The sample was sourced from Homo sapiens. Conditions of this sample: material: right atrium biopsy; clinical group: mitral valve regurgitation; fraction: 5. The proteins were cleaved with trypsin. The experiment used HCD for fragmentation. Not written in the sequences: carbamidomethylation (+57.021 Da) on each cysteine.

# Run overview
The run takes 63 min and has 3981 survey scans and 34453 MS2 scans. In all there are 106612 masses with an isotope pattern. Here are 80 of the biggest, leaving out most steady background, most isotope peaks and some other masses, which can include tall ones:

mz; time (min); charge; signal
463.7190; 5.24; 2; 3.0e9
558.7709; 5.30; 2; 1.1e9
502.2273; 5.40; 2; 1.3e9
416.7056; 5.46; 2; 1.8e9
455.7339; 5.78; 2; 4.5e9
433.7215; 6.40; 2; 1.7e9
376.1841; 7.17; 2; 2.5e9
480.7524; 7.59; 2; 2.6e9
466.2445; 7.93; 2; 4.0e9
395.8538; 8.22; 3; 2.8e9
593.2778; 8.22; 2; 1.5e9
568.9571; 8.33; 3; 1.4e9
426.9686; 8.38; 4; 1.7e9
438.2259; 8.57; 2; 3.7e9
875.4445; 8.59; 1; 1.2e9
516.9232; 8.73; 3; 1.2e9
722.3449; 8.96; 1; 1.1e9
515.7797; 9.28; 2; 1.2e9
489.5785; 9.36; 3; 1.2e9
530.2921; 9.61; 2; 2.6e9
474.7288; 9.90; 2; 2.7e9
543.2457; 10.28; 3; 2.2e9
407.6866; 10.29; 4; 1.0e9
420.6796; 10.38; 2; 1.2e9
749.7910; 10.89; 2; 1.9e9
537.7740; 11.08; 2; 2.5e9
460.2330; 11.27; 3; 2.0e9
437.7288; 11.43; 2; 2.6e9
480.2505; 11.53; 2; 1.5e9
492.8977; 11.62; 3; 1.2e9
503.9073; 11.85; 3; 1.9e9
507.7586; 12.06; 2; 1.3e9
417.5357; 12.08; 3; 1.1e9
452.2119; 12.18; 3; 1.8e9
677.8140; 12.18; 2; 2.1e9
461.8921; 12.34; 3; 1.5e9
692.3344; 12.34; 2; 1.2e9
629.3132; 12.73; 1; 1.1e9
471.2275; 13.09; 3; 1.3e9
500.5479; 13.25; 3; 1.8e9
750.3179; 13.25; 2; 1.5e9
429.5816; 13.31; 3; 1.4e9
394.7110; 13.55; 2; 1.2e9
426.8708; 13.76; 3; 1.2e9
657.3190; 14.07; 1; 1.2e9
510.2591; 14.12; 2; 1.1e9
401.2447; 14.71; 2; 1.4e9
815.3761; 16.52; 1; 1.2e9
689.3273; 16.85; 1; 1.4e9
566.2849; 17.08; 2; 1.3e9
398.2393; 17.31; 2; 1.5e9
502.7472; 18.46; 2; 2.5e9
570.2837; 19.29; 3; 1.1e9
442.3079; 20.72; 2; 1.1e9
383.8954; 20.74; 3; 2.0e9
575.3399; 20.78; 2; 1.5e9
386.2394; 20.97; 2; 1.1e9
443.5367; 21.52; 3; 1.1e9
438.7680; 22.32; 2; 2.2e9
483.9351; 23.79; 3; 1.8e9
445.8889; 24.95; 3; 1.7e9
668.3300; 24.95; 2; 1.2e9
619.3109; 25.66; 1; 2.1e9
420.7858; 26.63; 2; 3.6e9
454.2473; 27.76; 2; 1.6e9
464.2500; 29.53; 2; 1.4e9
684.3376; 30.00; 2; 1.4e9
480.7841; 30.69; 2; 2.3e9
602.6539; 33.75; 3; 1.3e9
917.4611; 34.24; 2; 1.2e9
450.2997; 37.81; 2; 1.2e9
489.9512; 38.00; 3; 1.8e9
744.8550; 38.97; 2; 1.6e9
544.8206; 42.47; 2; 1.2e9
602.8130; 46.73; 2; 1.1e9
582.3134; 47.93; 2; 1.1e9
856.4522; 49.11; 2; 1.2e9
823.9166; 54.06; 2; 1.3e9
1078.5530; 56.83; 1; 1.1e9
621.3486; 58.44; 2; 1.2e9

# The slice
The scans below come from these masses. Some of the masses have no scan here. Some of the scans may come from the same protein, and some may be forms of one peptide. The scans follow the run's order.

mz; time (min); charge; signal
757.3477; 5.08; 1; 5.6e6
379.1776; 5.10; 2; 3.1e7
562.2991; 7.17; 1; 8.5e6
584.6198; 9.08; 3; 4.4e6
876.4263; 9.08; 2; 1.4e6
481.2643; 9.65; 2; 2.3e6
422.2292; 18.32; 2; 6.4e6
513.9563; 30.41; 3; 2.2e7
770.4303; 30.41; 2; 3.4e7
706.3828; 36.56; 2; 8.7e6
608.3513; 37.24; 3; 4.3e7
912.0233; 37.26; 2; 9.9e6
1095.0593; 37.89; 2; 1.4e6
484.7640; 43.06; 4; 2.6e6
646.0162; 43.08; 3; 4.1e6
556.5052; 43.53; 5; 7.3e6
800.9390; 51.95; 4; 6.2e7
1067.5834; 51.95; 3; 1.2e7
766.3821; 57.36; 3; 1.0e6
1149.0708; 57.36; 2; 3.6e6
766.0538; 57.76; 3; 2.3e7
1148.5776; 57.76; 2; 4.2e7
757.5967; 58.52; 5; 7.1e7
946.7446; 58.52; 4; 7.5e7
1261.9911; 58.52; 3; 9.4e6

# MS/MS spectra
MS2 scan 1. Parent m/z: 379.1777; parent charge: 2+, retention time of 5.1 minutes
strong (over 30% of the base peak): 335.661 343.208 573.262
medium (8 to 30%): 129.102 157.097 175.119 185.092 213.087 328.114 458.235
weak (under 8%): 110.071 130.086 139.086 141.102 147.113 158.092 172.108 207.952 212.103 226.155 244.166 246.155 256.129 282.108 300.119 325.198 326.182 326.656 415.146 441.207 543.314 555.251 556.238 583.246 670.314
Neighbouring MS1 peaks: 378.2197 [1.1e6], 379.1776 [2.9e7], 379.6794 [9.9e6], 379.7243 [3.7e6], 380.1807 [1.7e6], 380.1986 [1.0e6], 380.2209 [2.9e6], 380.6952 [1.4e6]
What each peak is: 175.119 = y1 +R, 246.155 = y2 +A, 343.208 = y3 +P, 458.235 = y4 +D, 573.262 = y5 +D, 670.314 = y6 +P, 335.661 = y6^2, 185.092 = b2 +SP, 300.119 = b3 +D, 415.146 = b4 +D, 158.092 = y1-17, 325.198 = y3-18, 326.182 = y3-17, 441.207 = y4-17, 555.251 = y5-18, 556.238 = y5-17, 326.656 = y6-18^2, 282.108 = b3-18, 157.097 = a2, 213.087 = internal-PD, 328.114 = internal-PDD
Best hit: SPDDPAR (very strong)

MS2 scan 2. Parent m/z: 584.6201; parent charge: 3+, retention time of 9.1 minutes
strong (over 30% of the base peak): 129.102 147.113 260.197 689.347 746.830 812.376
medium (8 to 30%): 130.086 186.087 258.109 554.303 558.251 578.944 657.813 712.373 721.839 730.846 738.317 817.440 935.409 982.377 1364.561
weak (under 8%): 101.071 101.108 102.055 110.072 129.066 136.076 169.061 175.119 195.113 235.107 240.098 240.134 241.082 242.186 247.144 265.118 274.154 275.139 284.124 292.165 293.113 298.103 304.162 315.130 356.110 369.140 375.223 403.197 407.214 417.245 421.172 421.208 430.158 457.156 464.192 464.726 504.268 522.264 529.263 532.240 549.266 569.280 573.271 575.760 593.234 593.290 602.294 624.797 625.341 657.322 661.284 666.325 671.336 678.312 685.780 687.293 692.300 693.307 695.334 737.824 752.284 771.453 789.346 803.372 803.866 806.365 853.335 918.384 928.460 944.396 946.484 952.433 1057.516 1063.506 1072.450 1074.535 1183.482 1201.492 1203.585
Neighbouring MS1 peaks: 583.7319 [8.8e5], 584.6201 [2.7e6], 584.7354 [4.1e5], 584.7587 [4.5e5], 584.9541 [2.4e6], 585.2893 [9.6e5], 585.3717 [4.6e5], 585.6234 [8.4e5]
What each peak is: 147.113 = y1 +K, 260.197 = y2 +L, 375.223 = y3 +D, 504.268 = y4 +E, 689.347 = y6 +GQ, 817.440 = y7 +K, 946.484 = y8 +E, 1074.535 = y9 +Q, 1203.585 = y10 +E, 602.294 = y10^2, 666.325 = y11^2 +Q, 730.846 = y12^2 +E, 812.376 = y13^2 +Y, 292.165 = b2 +KY, 421.208 = b3 +E, 549.266 = b4 +Q, 275.139 = b4^2, 678.312 = b5 +E, 806.365 = b6 +Q, 935.409 = b7 +E, 1063.506 = b8 +K, 624.797 = b10^2 +GQ, 746.830 = b12^2 +ED, 803.372 = b13^2 +L, 129.102 = y1-18, 130.086 = y1-17, 242.186 = y2-18, 671.336 = y6-18, 1057.516 = y9-17, 529.263 = y9-17^2, 593.290 = y10-18^2, 657.322 = y11-18^2, 657.813 = y11-17^2, 721.839 = y12-18^2, 803.866 = y13-17^2, 274.154 = b2-18, 403.197 = b3-18, 532.240 = b4-17, 661.284 = b5-17, 789.346 = b6-17, 918.384 = b7-17, 737.824 = b12-18^2, 738.317 = b12-17^2, 101.108 = a1, 578.944 = prec-17^3, 186.087 = internal-GQ, 240.098 = internal-EQ-18, 258.109 = internal-EQ, 265.118 = internal-YE-28, 293.113 = internal-YE, 315.130 = internal-GQE, 421.172 = internal-YEQ, 430.158 = internal-GQED, 101.071 = imm Q, 102.055 = imm E, 136.076 = imm Y
Best hit: KYEQEQEKGQEDLK (very strong)

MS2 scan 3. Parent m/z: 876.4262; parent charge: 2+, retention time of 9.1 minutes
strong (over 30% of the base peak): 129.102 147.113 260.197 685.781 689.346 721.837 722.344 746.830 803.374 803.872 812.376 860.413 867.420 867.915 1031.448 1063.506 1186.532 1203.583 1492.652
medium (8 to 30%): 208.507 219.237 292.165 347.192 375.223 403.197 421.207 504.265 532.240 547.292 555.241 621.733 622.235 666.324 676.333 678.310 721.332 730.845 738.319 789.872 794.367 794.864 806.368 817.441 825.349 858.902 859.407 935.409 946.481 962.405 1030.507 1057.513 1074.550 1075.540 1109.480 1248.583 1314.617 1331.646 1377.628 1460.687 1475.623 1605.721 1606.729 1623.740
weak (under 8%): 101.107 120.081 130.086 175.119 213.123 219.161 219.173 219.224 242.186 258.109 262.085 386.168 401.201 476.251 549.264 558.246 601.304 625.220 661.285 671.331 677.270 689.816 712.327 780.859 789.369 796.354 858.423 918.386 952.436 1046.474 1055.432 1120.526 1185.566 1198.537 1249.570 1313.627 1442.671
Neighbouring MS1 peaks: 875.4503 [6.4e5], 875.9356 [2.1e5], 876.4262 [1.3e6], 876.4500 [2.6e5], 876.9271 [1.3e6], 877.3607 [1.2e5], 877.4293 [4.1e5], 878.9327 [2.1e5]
Same neutral mass as scan 2, in a different charge state and at about the same time. The peaks in common include scan 2's y6, y7, y8, y9, y10, y11^2, y12^2 and y13^2.
What each peak is: 147.113 = y1 +K, 260.197 = y2 +L, 375.223 = y3 +D, 504.265 = y4 +E, 689.346 = y6 +GQ, 817.441 = y7 +K, 946.481 = y8 +E, 1074.550 = y9 +Q, 1203.583 = y10 +E, 1331.646 = y11 +Q, 666.324 = y11^2, 1460.687 = y12 +E, 730.845 = y12^2, 1623.740 = y13 +Y, 812.376 = y13^2, 292.165 = b2 +KY, 421.207 = b3 +E, 549.264 = b4 +Q, 678.310 = b5 +E, 806.368 = b6 +Q, 935.409 = b7 +E, 1063.506 = b8 +K, 1120.526 = b9 +G, 1248.583 = b10 +Q, 1377.628 = b11 +E, 1492.652 = b12 +D, 746.830 = b12^2, 803.374 = b13^2 +L, 129.102 = y1-18, 130.086 = y1-17, 242.186 = y2-18, 671.331 = y6-18, 1057.513 = y9-17, 1185.566 = y10-18, 1313.627 = y11-18, 1314.617 = y11-17, 1442.671 = y12-18, 721.837 = y12-18^2, 1606.729 = y13-17, 803.872 = y13-17^2, 403.197 = b3-18, 532.240 = b4-17, 661.285 = b5-17, 918.386 = b7-17, 1046.474 = b8-17, 1475.623 = b12-17, 738.319 = b12-17^2, 794.367 = b13-18^2, 794.864 = b13-17^2, 101.107 = a1, 867.420 = prec-18^2, 867.915 = prec-17^2, 258.109 = internal-EQ, 386.168 = internal-QEQ
Best hit: KYEQEQEKGQEDLK (very strong)

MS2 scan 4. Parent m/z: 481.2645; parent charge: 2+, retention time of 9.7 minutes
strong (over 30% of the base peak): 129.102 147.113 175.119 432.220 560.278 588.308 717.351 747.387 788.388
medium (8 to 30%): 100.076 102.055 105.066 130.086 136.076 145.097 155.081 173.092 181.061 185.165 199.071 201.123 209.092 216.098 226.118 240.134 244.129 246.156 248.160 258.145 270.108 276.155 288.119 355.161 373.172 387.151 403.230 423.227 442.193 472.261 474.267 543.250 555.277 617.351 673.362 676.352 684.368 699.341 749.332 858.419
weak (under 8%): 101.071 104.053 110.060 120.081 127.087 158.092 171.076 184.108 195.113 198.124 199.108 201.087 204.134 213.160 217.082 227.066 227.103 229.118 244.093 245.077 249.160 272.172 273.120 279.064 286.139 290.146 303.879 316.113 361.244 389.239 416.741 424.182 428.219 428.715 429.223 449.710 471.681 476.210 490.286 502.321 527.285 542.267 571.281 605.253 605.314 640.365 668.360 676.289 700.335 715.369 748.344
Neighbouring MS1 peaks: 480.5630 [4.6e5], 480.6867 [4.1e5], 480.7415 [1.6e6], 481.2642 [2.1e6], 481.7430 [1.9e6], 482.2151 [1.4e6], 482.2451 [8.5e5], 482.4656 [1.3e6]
What each peak is: 147.113 = y1 +K, 276.155 = y2 +E, 389.239 = y3 +L, 502.321 = y4 +I, 617.351 = y5 +D, 416.741 = y7^2 +SK, 217.082 = b2 +ES, 129.102 = y1-18, 130.086 = y1-17, 258.145 = y2-18, 199.071 = b2-18, 442.193 = b4-18, 555.277 = b5-18, 668.360 = b6-18, 102.055 = a1, 472.261 = prec-18^2
Best hit: ESKDILEK (very strong)

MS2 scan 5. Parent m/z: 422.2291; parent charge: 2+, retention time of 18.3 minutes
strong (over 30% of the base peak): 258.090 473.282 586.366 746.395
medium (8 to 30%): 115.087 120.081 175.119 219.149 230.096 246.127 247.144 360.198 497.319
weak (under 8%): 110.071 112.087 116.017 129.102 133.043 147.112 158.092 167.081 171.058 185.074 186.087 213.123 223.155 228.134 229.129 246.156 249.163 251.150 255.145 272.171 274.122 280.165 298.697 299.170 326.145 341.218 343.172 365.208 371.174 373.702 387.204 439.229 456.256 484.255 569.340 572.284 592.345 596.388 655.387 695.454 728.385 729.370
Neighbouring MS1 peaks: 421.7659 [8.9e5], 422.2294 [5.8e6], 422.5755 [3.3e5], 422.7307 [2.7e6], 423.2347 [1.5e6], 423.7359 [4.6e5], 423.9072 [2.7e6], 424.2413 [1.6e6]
What each peak is: 175.119 = y1 +R, 246.156 = y2 +A, 360.198 = y3 +N, 473.282 = y4 +L, 586.366 = y5 +I, 746.395 = y6 +C, 373.702 = y6^2, 258.090 = b2 +PC, 371.174 = b3 +I, 484.255 = b4 +L, 158.092 = y1-17, 229.129 = y2-17, 343.172 = y3-17, 456.256 = y4-17, 569.340 = y5-17, 729.370 = y6-17, 230.096 = a2, 186.087 = internal-NA, 228.134 = internal-LN, 246.127 = internal-CI-28, 274.122 = internal-CI, 299.170 = internal-LNA, 341.218 = internal-ILN, 387.204 = internal-CIL, 112.087 = imm R-17, 133.043 = imm C(cam)
Best hit: PCILNAR (very strong)

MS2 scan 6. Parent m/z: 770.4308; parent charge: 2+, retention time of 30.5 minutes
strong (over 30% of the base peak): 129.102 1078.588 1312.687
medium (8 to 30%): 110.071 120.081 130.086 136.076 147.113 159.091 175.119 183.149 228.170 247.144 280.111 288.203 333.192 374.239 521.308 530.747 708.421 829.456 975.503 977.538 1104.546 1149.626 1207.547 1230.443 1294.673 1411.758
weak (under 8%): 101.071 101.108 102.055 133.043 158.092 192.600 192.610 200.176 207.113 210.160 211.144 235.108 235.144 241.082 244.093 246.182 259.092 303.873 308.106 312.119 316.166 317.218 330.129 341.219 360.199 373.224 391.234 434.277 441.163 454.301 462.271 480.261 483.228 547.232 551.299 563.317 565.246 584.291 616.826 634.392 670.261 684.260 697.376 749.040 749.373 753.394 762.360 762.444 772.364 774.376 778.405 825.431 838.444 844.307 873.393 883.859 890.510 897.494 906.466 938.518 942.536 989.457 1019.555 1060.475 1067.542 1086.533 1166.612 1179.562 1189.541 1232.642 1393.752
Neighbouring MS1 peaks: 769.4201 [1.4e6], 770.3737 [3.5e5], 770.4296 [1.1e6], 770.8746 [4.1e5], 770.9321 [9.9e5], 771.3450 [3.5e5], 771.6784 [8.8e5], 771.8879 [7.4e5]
What each peak is: 147.113 = y1 +K, 246.182 = y2 +V, 317.218 = y3 +A, 374.239 = y4 +G, 521.308 = y5 +F, 634.392 = y6 +I, 762.444 = y7 +Q, 890.510 = y8 +Q, 977.538 = y9 +S, 1078.588 = y10 +T, 1149.626 = y11 +A, 1312.687 = y12 +Y, 1411.758 = y13 +V, 228.170 = b2 +KV, 391.234 = b3 +Y, 462.271 = b4 +A, 563.317 = b5 +T, 778.405 = b7 +SQ, 906.466 = b8 +Q, 1019.555 = b9 +I, 1166.612 = b10 +F, 1294.673 = b12 +GA, 1393.752 = b13 +V, 697.376 = b13^2, 129.102 = y1-18, 130.086 = y1-17, 210.160 = b2-18, 211.144 = b2-17, 373.224 = b3-18, 101.108 = a1, 200.176 = a2, 434.277 = a4, 207.113 = internal-YA-28, 235.108 = internal-YA, 101.071 = imm Q, 120.081 = imm F, 136.076 = imm Y
Best hit: KVYATSQQIFGAVK (very strong)

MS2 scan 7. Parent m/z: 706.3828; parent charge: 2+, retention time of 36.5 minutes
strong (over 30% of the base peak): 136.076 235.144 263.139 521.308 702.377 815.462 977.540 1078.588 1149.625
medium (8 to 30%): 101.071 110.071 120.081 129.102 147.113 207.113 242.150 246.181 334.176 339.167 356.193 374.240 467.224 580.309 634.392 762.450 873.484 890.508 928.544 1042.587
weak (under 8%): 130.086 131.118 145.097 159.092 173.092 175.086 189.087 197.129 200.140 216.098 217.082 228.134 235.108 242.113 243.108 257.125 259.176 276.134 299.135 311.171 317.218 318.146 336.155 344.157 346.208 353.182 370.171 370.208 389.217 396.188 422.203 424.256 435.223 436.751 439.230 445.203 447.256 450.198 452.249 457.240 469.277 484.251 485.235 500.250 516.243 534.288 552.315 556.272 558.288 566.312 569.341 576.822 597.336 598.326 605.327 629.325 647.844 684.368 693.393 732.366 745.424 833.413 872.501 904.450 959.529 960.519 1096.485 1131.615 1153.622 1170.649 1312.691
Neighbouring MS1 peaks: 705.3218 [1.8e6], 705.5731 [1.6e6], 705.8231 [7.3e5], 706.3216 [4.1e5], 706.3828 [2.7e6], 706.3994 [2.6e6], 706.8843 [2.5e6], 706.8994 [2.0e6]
Compared with scan 6, this peptide measures about 128.10 Da lighter. The peaks in common include scan 6's y5, y6, y7, y8, y9, y10, y11 and y12. Shifted by that mass: scan 6's b3 to 263.139 (b2 here), b4 to 334.176 (b3 here), b5 to 435.223 (b4 here).
What each peak is: 147.113 = y1 +K, 246.181 = y2 +V, 317.218 = y3 +A, 374.240 = y4 +G, 521.308 = y5 +F, 634.392 = y6 +I, 762.450 = y7 +Q, 890.508 = y8 +Q, 977.540 = y9 +S, 1078.588 = y10 +T, 1149.625 = y11 +A, 1312.691 = y12 +Y, 263.139 = b2 +VY, 334.176 = b3 +A, 435.223 = b4 +T, 129.102 = y1-18, 130.086 = y1-17, 745.424 = y7-17, 873.484 = y8-17, 959.529 = y9-18, 960.519 = y9-17, 1131.615 = y11-18, 566.312 = y11-18^2, 647.844 = y12-18^2, 235.144 = a2, 145.097 = internal-AT-28, 173.092 = internal-AT, 189.087 = internal-TS, 207.113 = internal-YA-28, 216.098 = internal-SQ, 228.134 = internal-GAV, 235.108 = internal-YA, 242.150 = internal-QI, 257.125 = internal-QQ, 276.134 = internal-FGA, 318.146 = internal-YAT-18, 336.155 = internal-YAT, 344.157 = internal-SQQ, 370.208 = internal-QQI, 389.217 = internal-QIF, 445.203 = internal-TSQQ, 457.240 = internal-SQQI, 101.071 = imm Q, 120.081 = imm F, 136.076 = imm Y
Best hit: VYATSQQIFGAVK (very strong)

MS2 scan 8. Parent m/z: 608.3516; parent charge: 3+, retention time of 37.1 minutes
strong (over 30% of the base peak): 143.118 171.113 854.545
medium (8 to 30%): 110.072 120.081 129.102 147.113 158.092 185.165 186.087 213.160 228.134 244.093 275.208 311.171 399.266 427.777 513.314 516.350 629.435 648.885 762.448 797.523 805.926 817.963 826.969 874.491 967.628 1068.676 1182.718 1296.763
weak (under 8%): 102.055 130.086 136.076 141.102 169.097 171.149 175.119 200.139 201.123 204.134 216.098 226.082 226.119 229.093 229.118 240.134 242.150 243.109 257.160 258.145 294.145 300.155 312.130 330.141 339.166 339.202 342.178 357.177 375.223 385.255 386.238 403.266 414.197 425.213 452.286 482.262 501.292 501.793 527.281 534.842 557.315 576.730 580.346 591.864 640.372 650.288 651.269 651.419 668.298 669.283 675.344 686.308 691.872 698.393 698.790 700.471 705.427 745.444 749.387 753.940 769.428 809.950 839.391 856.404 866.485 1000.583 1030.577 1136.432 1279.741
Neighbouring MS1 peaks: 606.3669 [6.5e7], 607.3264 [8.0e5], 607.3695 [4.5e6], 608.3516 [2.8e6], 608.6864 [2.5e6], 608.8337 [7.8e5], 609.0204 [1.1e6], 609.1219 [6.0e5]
What each peak is: 147.113 = y1 +K, 275.208 = y2 +K, 403.266 = y3 +Q, 516.350 = y4 +L, 629.435 = y5 +L, 700.471 = y6 +A, 797.523 = y7 +P, 399.266 = y7^2, 854.545 = y8 +G, 427.777 = y8^2, 967.628 = y9 +L, 1068.676 = y10 +T, 534.842 = y10^2, 1182.718 = y11 +N, 591.864 = y11^2, 1296.763 = y12 +N, 648.885 = y12^2, 705.427 = y13^2 +I, 762.448 = y14^2 +N, 826.969 = y15^2 +E, 171.113 = b2 +AV, 300.155 = b3 +E, 414.197 = b4 +N, 527.281 = b5 +I, 129.102 = y1-18, 130.086 = y1-17, 385.255 = y3-18, 386.238 = y3-17, 1279.741 = y12-17, 640.372 = y12-17^2, 753.940 = y14-17^2, 817.963 = y15-18^2, 839.391 = b8-17, 143.118 = a2, 141.102 = internal-PA-28, 169.097 = internal-PA, 200.139 = internal-NI-28, 201.123 = internal-VE-28, 216.098 = internal-NT, 226.082 = internal-EN-18, 226.119 = internal-GPA, 228.134 = internal-NI, 229.093 = internal-NN, 229.118 = internal-VE, 242.150 = internal-LQ, 244.093 = internal-EN, 257.160 = internal-QK, 312.130 = internal-NNT-18, 330.141 = internal-NNT, 339.166 = internal-ENI-18, 339.202 = internal-LGPA, 342.178 = internal-NIN, 357.177 = internal-ENI, 651.419 = internal-PALLQK, 102.055 = imm E
Best hit: AVENINNTLGPALLQKK (very strong)

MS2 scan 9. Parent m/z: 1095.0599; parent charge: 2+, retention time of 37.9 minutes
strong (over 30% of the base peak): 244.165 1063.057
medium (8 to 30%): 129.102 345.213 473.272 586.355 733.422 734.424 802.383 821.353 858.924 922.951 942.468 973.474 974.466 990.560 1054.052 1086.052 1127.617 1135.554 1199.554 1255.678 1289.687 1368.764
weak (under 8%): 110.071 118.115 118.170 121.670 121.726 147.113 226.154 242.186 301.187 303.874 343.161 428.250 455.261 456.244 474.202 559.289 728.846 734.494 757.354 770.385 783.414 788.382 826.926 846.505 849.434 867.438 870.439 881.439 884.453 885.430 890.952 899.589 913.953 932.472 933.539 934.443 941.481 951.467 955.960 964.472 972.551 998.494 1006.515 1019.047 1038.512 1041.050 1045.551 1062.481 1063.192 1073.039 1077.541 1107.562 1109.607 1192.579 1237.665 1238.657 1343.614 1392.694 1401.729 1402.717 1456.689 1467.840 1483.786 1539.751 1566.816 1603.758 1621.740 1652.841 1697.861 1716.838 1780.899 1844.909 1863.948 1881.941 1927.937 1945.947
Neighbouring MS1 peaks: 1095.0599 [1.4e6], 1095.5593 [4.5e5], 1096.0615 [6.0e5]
What each peak is: 147.113 = y1 +K, 244.165 = y2 +P, 345.213 = y3 +T, 473.272 = y4 +Q, 586.355 = y5 +L, 733.422 = y6 +F, 846.505 = y7 +L, 933.539 = y8 +S, 990.560 = y9 +G, 1127.617 = y10 +H, 1255.678 = y11 +Q, 1368.764 = y12 +L, 1483.786 = y13 +D, 881.439 = y15^2 +MM[+15.9949], 974.466 = y17^2 +GE, 1038.512 = y18^2 +K, 242.186 = b2 +LK, 428.250 = b4 +GE, 559.289 = b5 +M, 821.353 = b7 +M[+15.9949]D, 934.443 = b8 +L, 1199.554 = b10 +QH, 1343.614 = b12 +GS, 1456.689 = b13 +L, 728.846 = b13^2, 1603.758 = b14 +F, 802.383 = b14^2, 1716.838 = b15 +L, 858.924 = b15^2, 1844.909 = b16 +Q, 922.951 = b16^2, 1945.947 = b17 +T, 973.474 = b17^2, 129.102 = y1-18, 226.154 = y2-18, 455.261 = y4-18, 456.244 = y4-17, 972.551 = y9-18, 1109.607 = y10-18, 1237.665 = y11-18, 1238.657 = y11-17, 1566.816 = y14-64, 1697.861 = y15-64, 849.434 = y15-64^2, 942.468 = y17-64^2, 1006.515 = y18-64^2, 757.354 = b7-64, 870.439 = b8-64, 998.494 = b9-64, 1135.554 = b10-64, 1192.579 = b11-64, 1392.694 = b13-64, 1539.751 = b14-64, 1652.841 = b15-64, 1780.899 = b16-64, 913.953 = b16-18^2, 1881.941 = b17-64, 1927.937 = b17-18, 964.472 = b17-18^2, 1063.057 = prec-64^2, 1086.052 = prec-18^2, 110.071 = imm H
Best hit: LKGEMM[+15.9949]DLQHGSLFLQTPK (strong)

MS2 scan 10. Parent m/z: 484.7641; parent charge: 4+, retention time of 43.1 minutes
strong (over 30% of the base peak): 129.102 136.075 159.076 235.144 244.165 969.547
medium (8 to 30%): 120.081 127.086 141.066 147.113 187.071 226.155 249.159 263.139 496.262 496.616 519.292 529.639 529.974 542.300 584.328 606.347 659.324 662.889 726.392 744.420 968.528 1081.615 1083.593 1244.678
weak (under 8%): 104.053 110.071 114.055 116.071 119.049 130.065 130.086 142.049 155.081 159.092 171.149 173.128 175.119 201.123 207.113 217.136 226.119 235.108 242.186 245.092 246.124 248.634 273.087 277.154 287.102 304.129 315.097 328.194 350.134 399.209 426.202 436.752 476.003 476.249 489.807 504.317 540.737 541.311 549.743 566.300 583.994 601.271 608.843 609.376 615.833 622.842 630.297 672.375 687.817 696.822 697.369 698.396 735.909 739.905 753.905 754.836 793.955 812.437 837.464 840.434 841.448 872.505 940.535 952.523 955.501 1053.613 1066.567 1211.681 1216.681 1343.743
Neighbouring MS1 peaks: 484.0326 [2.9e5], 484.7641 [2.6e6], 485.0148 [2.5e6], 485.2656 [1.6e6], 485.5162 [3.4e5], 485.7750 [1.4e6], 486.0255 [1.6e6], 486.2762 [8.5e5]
What each peak is: 147.113 = y1 +K, 244.165 = y2 +P, 504.317 = y4 +FL, 872.505 = y7 +PRD, 436.752 = y7^2, 969.547 = y8 +P, 1083.593 = y9 +N, 542.300 = y9^2, 1211.681 = y10 +K, 606.347 = y10^2, 662.889 = y11^2 +L, 744.420 = y12^2 +Y, 496.616 = y12^3, 793.955 = y13^2 +V, 529.639 = y13^3, 583.994 = y14^3 +Y, 187.071 = b2 +DA, 350.134 = b3 +Y, 129.102 = y1-18, 130.086 = y1-17, 226.155 = y2-18, 952.523 = y8-17, 1066.567 = y9-17, 735.909 = y12-17^2, 159.076 = a2, 207.113 = internal-AY-28, 235.108 = internal-AY, 235.144 = internal-YV-28, 242.186 = internal-LK, 249.159 = internal-YL-28, 263.139 = internal-YV, 277.154 = internal-YL, 426.202 = internal-YVY, 519.292 = internal-YLKN, 726.392 = internal-PPRDFL, 120.081 = imm F, 136.075 = imm Y, 529.974 = y13^3 M+1, 584.328 = y14^3 M+1
Best hit: DAYVYLKNPPRDFLPK (very strong)

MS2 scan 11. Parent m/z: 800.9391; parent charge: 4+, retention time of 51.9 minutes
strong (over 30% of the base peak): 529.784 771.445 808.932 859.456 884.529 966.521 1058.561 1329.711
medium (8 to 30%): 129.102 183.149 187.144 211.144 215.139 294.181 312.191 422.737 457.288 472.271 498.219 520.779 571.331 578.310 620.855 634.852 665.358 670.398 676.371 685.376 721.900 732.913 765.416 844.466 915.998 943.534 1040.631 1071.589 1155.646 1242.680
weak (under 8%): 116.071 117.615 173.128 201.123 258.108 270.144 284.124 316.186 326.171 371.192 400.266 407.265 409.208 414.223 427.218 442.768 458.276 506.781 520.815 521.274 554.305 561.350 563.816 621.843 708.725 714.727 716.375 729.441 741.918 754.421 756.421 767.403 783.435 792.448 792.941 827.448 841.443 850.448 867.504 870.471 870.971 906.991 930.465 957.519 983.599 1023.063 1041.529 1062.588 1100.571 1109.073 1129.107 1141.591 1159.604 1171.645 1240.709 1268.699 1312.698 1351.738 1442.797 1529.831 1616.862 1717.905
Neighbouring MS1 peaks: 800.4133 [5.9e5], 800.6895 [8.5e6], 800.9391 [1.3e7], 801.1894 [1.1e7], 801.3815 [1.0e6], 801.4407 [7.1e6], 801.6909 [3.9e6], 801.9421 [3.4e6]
What each peak is: no assignments
Best hit: not identified

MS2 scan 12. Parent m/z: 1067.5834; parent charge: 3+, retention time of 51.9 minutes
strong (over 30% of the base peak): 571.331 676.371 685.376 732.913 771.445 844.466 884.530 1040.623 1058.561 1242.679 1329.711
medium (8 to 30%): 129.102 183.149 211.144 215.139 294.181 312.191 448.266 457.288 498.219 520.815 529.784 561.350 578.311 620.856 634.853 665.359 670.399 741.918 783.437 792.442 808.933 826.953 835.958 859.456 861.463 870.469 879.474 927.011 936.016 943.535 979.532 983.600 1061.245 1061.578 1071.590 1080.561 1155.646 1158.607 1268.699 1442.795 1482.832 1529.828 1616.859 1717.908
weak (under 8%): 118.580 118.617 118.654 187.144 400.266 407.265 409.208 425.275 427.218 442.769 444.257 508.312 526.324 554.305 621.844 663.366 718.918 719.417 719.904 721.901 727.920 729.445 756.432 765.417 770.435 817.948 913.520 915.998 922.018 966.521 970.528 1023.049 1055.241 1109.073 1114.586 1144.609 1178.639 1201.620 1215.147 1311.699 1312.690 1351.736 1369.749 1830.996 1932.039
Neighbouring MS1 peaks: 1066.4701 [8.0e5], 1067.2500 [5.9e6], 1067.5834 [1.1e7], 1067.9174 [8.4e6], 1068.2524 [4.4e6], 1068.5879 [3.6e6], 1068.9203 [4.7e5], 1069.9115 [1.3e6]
What each peak is: 1061.578 = y9, 1040.623 = b9, 520.815 = b9^2, 620.856 = b11^2 +AE, 1369.749 = b12 +E, 685.376 = b12^2, 783.437 = b14^2 +PV, 826.953 = b15^2 +S, 1268.699 = b24^2, 129.102 = y1-18, 1351.736 = b12-18, 676.371 = b12-18^2, 817.948 = b15-18^2, 1061.245 = prec-17^3
Best hit: VIQIVLM[+15.9949]RAAEEPVSEVTVGVSVLAERCK at M+2 (very weak)

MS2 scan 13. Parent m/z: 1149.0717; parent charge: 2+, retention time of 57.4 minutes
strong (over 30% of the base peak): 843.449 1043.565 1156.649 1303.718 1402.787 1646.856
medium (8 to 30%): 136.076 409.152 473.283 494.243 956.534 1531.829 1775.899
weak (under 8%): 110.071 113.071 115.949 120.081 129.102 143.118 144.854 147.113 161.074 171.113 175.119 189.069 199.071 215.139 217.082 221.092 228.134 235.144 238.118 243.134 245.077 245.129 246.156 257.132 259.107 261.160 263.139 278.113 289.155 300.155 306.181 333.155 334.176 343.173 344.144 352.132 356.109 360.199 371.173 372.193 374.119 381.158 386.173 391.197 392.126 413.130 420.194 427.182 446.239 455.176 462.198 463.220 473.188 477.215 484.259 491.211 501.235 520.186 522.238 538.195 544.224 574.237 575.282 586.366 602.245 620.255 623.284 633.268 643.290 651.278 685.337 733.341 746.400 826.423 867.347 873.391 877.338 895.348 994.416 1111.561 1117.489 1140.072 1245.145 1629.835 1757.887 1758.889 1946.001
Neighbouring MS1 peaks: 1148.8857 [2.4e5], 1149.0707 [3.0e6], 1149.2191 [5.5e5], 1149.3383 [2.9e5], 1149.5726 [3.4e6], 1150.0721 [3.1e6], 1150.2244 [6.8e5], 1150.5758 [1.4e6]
Against scan 5, this peptide measures about 1453.69 Da heavier. Shared peaks include that scan's y1, y2, y3, y4, y5 and y6.
What each peak is: 175.119 = y1 +R, 246.156 = y2 +A, 360.199 = y3 +N, 473.283 = y4 +L, 586.366 = y5 +I, 746.400 = y6 +C, 843.449 = y7 +P, 956.534 = y8 +L, 1043.565 = y9 +S, 1156.649 = y10 +L, 1303.718 = y11 +F, 1402.787 = y12 +V, 1531.829 = y13 +E, 1646.856 = y14 +N[+0.9840], 1775.899 = y15 +E, 1946.001 = y17 +GI, 189.069 = b2 +GM, 352.132 = b3 +Y, 409.152 = b4 +G, 522.238 = b5 +I, 651.278 = b6 +E, 895.348 = b8 +N[+0.9840]E, 994.416 = b9 +V, 343.173 = y3-17, 826.423 = y7-17, 1629.835 = y14-17, 1757.887 = y15-18, 1111.561 = y19-18^2, 633.268 = b6-18, 877.338 = b8-18, 161.074 = a2, 381.158 = a4, 494.243 = a5, 623.284 = a6, 1140.072 = prec-18^2, 143.118 = internal-GI-28, 171.113 = internal-GI, 215.139 = internal-IE-28, 217.082 = internal-EN[+0.9840]-28, 221.092 = internal-YG, 228.134 = internal-LN, 243.134 = internal-IE, 245.077 = internal-EN[+0.9840], 261.160 = internal-FL, 300.155 = internal-GIE, 334.176 = internal-YGI, 344.144 = internal-N[+0.9840]EV, 356.109 = internal-EN[+0.9840]E-18, 371.173 = internal-LPC, 374.119 = internal-EN[+0.9840]E, 463.220 = internal-YGIE, 473.188 = internal-EN[+0.9840]EV, 484.259 = internal-LPCI, 491.211 = internal-N[+0.9840]EVF, 120.081 = imm F, 136.076 = imm Y, 1758.889 = y15-18 M+1
Best hit: GMYGIEN[+0.9840]EVFLSLPCILNAR (very strong)

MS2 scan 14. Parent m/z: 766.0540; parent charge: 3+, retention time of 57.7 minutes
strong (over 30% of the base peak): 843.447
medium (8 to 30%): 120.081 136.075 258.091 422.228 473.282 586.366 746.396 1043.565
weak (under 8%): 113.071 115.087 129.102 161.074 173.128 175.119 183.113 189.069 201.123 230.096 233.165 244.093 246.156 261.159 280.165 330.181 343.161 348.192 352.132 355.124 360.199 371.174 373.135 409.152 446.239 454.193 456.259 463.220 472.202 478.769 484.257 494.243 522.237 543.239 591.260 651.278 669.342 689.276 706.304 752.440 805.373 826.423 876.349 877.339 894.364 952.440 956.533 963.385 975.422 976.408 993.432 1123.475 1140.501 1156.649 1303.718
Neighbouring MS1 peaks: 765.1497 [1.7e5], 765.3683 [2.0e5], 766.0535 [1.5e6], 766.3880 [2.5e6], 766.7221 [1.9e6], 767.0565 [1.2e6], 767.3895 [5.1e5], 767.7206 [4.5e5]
Compared with scan 13, the neutral mass is about 0.99 Da lighter. Recurring here: that scan's y4, y5, y6, y7, y8, y9, y10 and y11. Moved by the same mass: scan 13's b8 to 894.364, b9 to 993.432.
What each peak is: 175.119 = y1 +R, 246.156 = y2 +A, 360.199 = y3 +N, 473.282 = y4 +L, 586.366 = y5 +I, 746.396 = y6 +C, 843.447 = y7 +P, 422.228 = y7^2, 956.533 = y8 +L, 478.769 = y8^2, 1043.565 = y9 +S, 1156.649 = y10 +L, 1303.718 = y11 +F, 189.069 = b2 +GM, 352.132 = b3 +Y, 409.152 = b4 +G, 522.237 = b5 +I, 651.278 = b6 +E, 894.364 = b8 +NE, 993.432 = b9 +V, 1140.501 = b10 +F, 456.259 = y4-17, 826.423 = y7-17, 876.349 = b8-18, 877.339 = b8-17, 975.422 = b9-18, 976.408 = b9-17, 1123.475 = b10-17, 161.074 = a2, 494.243 = a5, 173.128 = internal-LS-28, 183.113 = internal-LS-18, 201.123 = internal-LS, 230.096 = internal-PC-28, 233.165 = internal-FL-28, 244.093 = internal-EN, 258.091 = internal-PC, 261.159 = internal-FL, 330.181 = internal-FLS-18, 343.161 = internal-NEV, 348.192 = internal-FLS, 355.124 = internal-ENE-18, 371.174 = internal-LPC, 373.135 = internal-ENE, 463.220 = internal-YGIE, 472.202 = internal-ENEV, 484.257 = internal-LPCI, 669.342 = internal-PCILNA, 120.081 = imm F, 136.075 = imm Y
Best hit: GMYGIENEVFLSLPCILNAR (very strong)

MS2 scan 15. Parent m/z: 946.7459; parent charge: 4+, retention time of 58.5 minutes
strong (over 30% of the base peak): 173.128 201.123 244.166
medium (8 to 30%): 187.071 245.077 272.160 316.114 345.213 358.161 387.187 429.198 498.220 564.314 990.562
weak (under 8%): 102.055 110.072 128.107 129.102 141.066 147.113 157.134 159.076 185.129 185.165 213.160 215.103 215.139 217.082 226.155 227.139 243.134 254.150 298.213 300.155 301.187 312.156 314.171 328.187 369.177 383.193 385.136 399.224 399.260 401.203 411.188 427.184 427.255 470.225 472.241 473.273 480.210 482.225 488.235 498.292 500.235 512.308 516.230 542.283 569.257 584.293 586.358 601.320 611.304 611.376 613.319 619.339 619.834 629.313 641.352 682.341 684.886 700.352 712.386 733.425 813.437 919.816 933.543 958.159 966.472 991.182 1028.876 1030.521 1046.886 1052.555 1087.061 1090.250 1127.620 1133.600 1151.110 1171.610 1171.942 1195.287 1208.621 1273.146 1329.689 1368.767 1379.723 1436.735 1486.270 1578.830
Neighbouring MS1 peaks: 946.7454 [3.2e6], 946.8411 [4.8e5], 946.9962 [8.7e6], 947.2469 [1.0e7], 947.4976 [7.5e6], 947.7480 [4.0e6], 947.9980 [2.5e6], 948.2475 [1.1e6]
Relative to scan 9, this peptide measures about 1594.85 Da heavier. The peaks in common include that scan's y3, y4, y5, y6, y8, y9, y10 and y12.
What each peak is: 147.113 = y1 +K, 244.166 = y2 +P, 345.213 = y3 +T, 473.273 = y4 +Q, 586.358 = y5 +L, 733.425 = y6 +F, 933.543 = y8 +SL, 990.562 = y9 +G, 1127.620 = y10 +H, 564.314 = y10^2, 1368.767 = y12 +LQ, 684.886 = y12^2, 966.472 = y17^2, 1030.521 = y18^2 +K, 1087.061 = y19^2 +L, 1273.146 = y22^2 +EDK, 1329.689 = y23^2 +L, 919.816 = y24^3 +V, 1436.735 = y25^2 +D, 958.159 = y25^3, 1486.270 = y26^2 +V, 991.182 = y26^3, 1028.876 = y27^3 +L, 1052.555 = y28^3 +A, 1090.250 = y29^3 +L, 1171.610 = y31^3 +DE, 1195.287 = y32^3 +A, 201.123 = b2 +SL, 272.160 = b3 +A, 387.187 = b4 +D, 516.230 = b5 +E, 629.313 = b6 +L, 700.352 = b7 +A, 813.437 = b8 +L, 129.102 = y1-18, 226.155 = y2-18, 227.139 = y2-17, 328.187 = y3-17, 619.339 = y11-18^2, 619.834 = y11-17^2, 254.150 = b3-18, 369.177 = b4-18, 498.220 = b5-18, 611.304 = b6-18, 682.341 = b7-18, 173.128 = a2, 488.235 = a5, 601.320 = a6, 157.134 = internal-LA-28, 159.076 = internal-AD-28, 185.129 = internal-LA, 185.165 = internal-LV-28, 187.071 = internal-AD, 213.160 = internal-LV, 215.103 = internal-VD, 215.139 = internal-EL-28, 217.082 = internal-DE-28, 243.134 = internal-EL, 245.077 = internal-DE, 298.213 = internal-LAL, 300.155 = internal-LAD, 314.171 = internal-ELA, 316.114 = internal-ADE, 358.161 = internal-DEL, 399.224 = internal-ALVD, 427.255 = internal-ELAL, 429.198 = internal-LADE, 102.055 = imm E, 110.072 = imm H, 1171.942 = y31^3 M+1
Best hit: SLADELALVDVLEDKLKGEMMDLQHGSLFLQTPK (very strong)

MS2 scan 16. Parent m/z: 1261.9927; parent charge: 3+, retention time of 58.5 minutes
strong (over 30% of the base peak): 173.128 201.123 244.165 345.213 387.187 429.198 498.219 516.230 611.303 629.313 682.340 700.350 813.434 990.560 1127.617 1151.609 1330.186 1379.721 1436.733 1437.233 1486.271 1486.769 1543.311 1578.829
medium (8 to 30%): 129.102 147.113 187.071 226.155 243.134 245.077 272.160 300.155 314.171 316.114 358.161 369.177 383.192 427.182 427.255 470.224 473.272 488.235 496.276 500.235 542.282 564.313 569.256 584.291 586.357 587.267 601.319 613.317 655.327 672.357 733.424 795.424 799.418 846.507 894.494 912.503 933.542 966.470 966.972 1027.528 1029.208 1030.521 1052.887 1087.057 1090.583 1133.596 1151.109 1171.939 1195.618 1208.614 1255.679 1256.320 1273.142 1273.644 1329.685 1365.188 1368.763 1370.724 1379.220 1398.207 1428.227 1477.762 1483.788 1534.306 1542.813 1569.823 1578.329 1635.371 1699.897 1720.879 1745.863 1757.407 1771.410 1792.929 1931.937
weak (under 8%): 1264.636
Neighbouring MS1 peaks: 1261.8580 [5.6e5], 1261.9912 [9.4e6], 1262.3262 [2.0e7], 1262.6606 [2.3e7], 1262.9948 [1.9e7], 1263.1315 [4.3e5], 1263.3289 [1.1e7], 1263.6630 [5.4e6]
The same neutral mass as scan 15, at another charge and at about the same time. Recurring here: scan 15's y12, y17^2, y18^2, y19^2, y22^2, y23^2, y25^2 and y26^2.
What each peak is: 147.113 = y1 +K, 244.165 = y2 +P, 345.213 = y3 +T, 473.272 = y4 +Q, 586.357 = y5 +L, 733.424 = y6 +F, 846.507 = y7 +L, 933.542 = y8 +S, 990.560 = y9 +G, 1127.617 = y10 +H, 564.313 = y10^2, 1255.679 = y11 +Q, 1368.763 = y12 +L, 1483.788 = y13 +D, 1745.863 = y15 +MM, 1931.937 = y17 +GE, 966.470 = y17^2, 1030.521 = y18^2 +K, 1087.057 = y19^2 +L, 1273.142 = y22^2 +EDK, 1329.685 = y23^2 +L, 1379.220 = y24^2 +V, 1436.733 = y25^2 +D, 1486.271 = y26^2 +V, 1542.813 = y27^2 +L, 1578.329 = y28^2 +A, 201.123 = b2 +SL, 272.160 = b3 +A, 387.187 = b4 +D, 516.230 = b5 +E, 629.313 = b6 +L, 700.350 = b7 +A, 813.434 = b8 +L, 912.503 = b9 +V, 1027.528 = b10 +D, 129.102 = y1-18, 226.155 = y2-18, 1264.636 = y22-17^2, 1428.227 = y25-17^2, 1477.762 = y26-17^2, 1534.306 = y27-17^2, 1569.823 = y28-17^2, 369.177 = b4-18, 498.219 = b5-18, 611.303 = b6-18, 682.340 = b7-18, 795.424 = b8-18, 894.494 = b9-18, 173.128 = a2, 488.235 = a5, 601.319 = a6, 672.357 = a7, 1256.320 = prec-17^3, 187.071 = internal-AD, 243.134 = internal-EL, 245.077 = internal-DE, 300.155 = internal-LAD, 314.171 = internal-ELA, 316.114 = internal-ADE, 358.161 = internal-DEL, 427.255 = internal-ELAL, 429.198 = internal-LADE, 966.972 = y17^2 M+1, 1273.644 = y22^2 M+1, 1330.186 = y23^2 M+1, 1379.721 = y24^2 M+1, 1437.233 = y25^2 M+1, 1486.769 = y26^2 M+1, 1543.311 = y27^2 M+1, 1578.829 = y28^2 M+1
Best hit: SLADELALVDVLEDKLKGEMMDLQHGSLFLQTPK (very strong)

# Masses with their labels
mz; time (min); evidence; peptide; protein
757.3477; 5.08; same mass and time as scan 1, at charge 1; SPDDPAR; ENO3
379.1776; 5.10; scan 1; SPDDPAR; ENO3
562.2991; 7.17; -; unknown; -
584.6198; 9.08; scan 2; KYEQEQEKGQEDLK; MTIF2
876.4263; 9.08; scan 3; KYEQEQEKGQEDLK; MTIF2
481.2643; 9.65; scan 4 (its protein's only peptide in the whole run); ESKDILEK; PRKCD (rests on one peptide)
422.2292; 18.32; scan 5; PCILNAR; LDHB
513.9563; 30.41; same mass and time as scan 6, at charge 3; KVYATSQQIFGAVK; APOOL
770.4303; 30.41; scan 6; KVYATSQQIFGAVK; APOOL
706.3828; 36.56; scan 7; VYATSQQIFGAVK; APOOL
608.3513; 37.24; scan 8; AVENINNTLGPALLQKK; ENO3
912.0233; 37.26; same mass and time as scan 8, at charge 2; AVENINNTLGPALLQKK; ENO3
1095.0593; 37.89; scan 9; LKGEMM[+15.9949]DLQHGSLFLQTPK; LDHB
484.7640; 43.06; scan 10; DAYVYLKNPPRDFLPK; APOOL
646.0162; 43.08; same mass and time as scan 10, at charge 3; DAYVYLKNPPRDFLPK; APOOL
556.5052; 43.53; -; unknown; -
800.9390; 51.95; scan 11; unknown; -
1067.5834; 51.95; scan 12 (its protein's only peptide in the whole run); VIQIVLM[+15.9949]RAAEEPVSEVTVGVSVLAERCK at M+2 (only a guess); PRKCD, if the peptide is right (rests on one peptide)
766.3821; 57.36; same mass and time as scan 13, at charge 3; GMYGIEN[+0.9840]EVFLSLPCILNAR; LDHB
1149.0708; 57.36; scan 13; GMYGIEN[+0.9840]EVFLSLPCILNAR; LDHB
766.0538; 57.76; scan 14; GMYGIENEVFLSLPCILNAR; LDHB
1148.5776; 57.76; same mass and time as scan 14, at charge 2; GMYGIENEVFLSLPCILNAR; LDHB
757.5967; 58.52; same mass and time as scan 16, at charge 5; SLADELALVDVLEDKLKGEMMDLQHGSLFLQTPK; LDHB
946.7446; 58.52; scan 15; SLADELALVDVLEDKLKGEMMDLQHGSLFLQTPK; LDHB
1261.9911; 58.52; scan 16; SLADELALVDVLEDKLKGEMMDLQHGSLFLQTPK; LDHB

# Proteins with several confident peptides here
- Scans 1 and 8: 2 peptides of Beta-enolase (ENO3, P13929). These scans cover residues 65-81 and 263-269 of its 434 residues.
- Scans 5, 9, 13, 14, 15 and 16: 4 peptides of L-lactate dehydrogenase B chain (LDHB, P07195). These scans cover residues 44-77 and 280-299 of its 334 residues.
- Scans 6, 7 and 10: 3 peptides of MICOS complex subunit MIC27 (APOOL, Q6UXV4). These scans cover residues 99-114 and 167-180 of its 268 residues.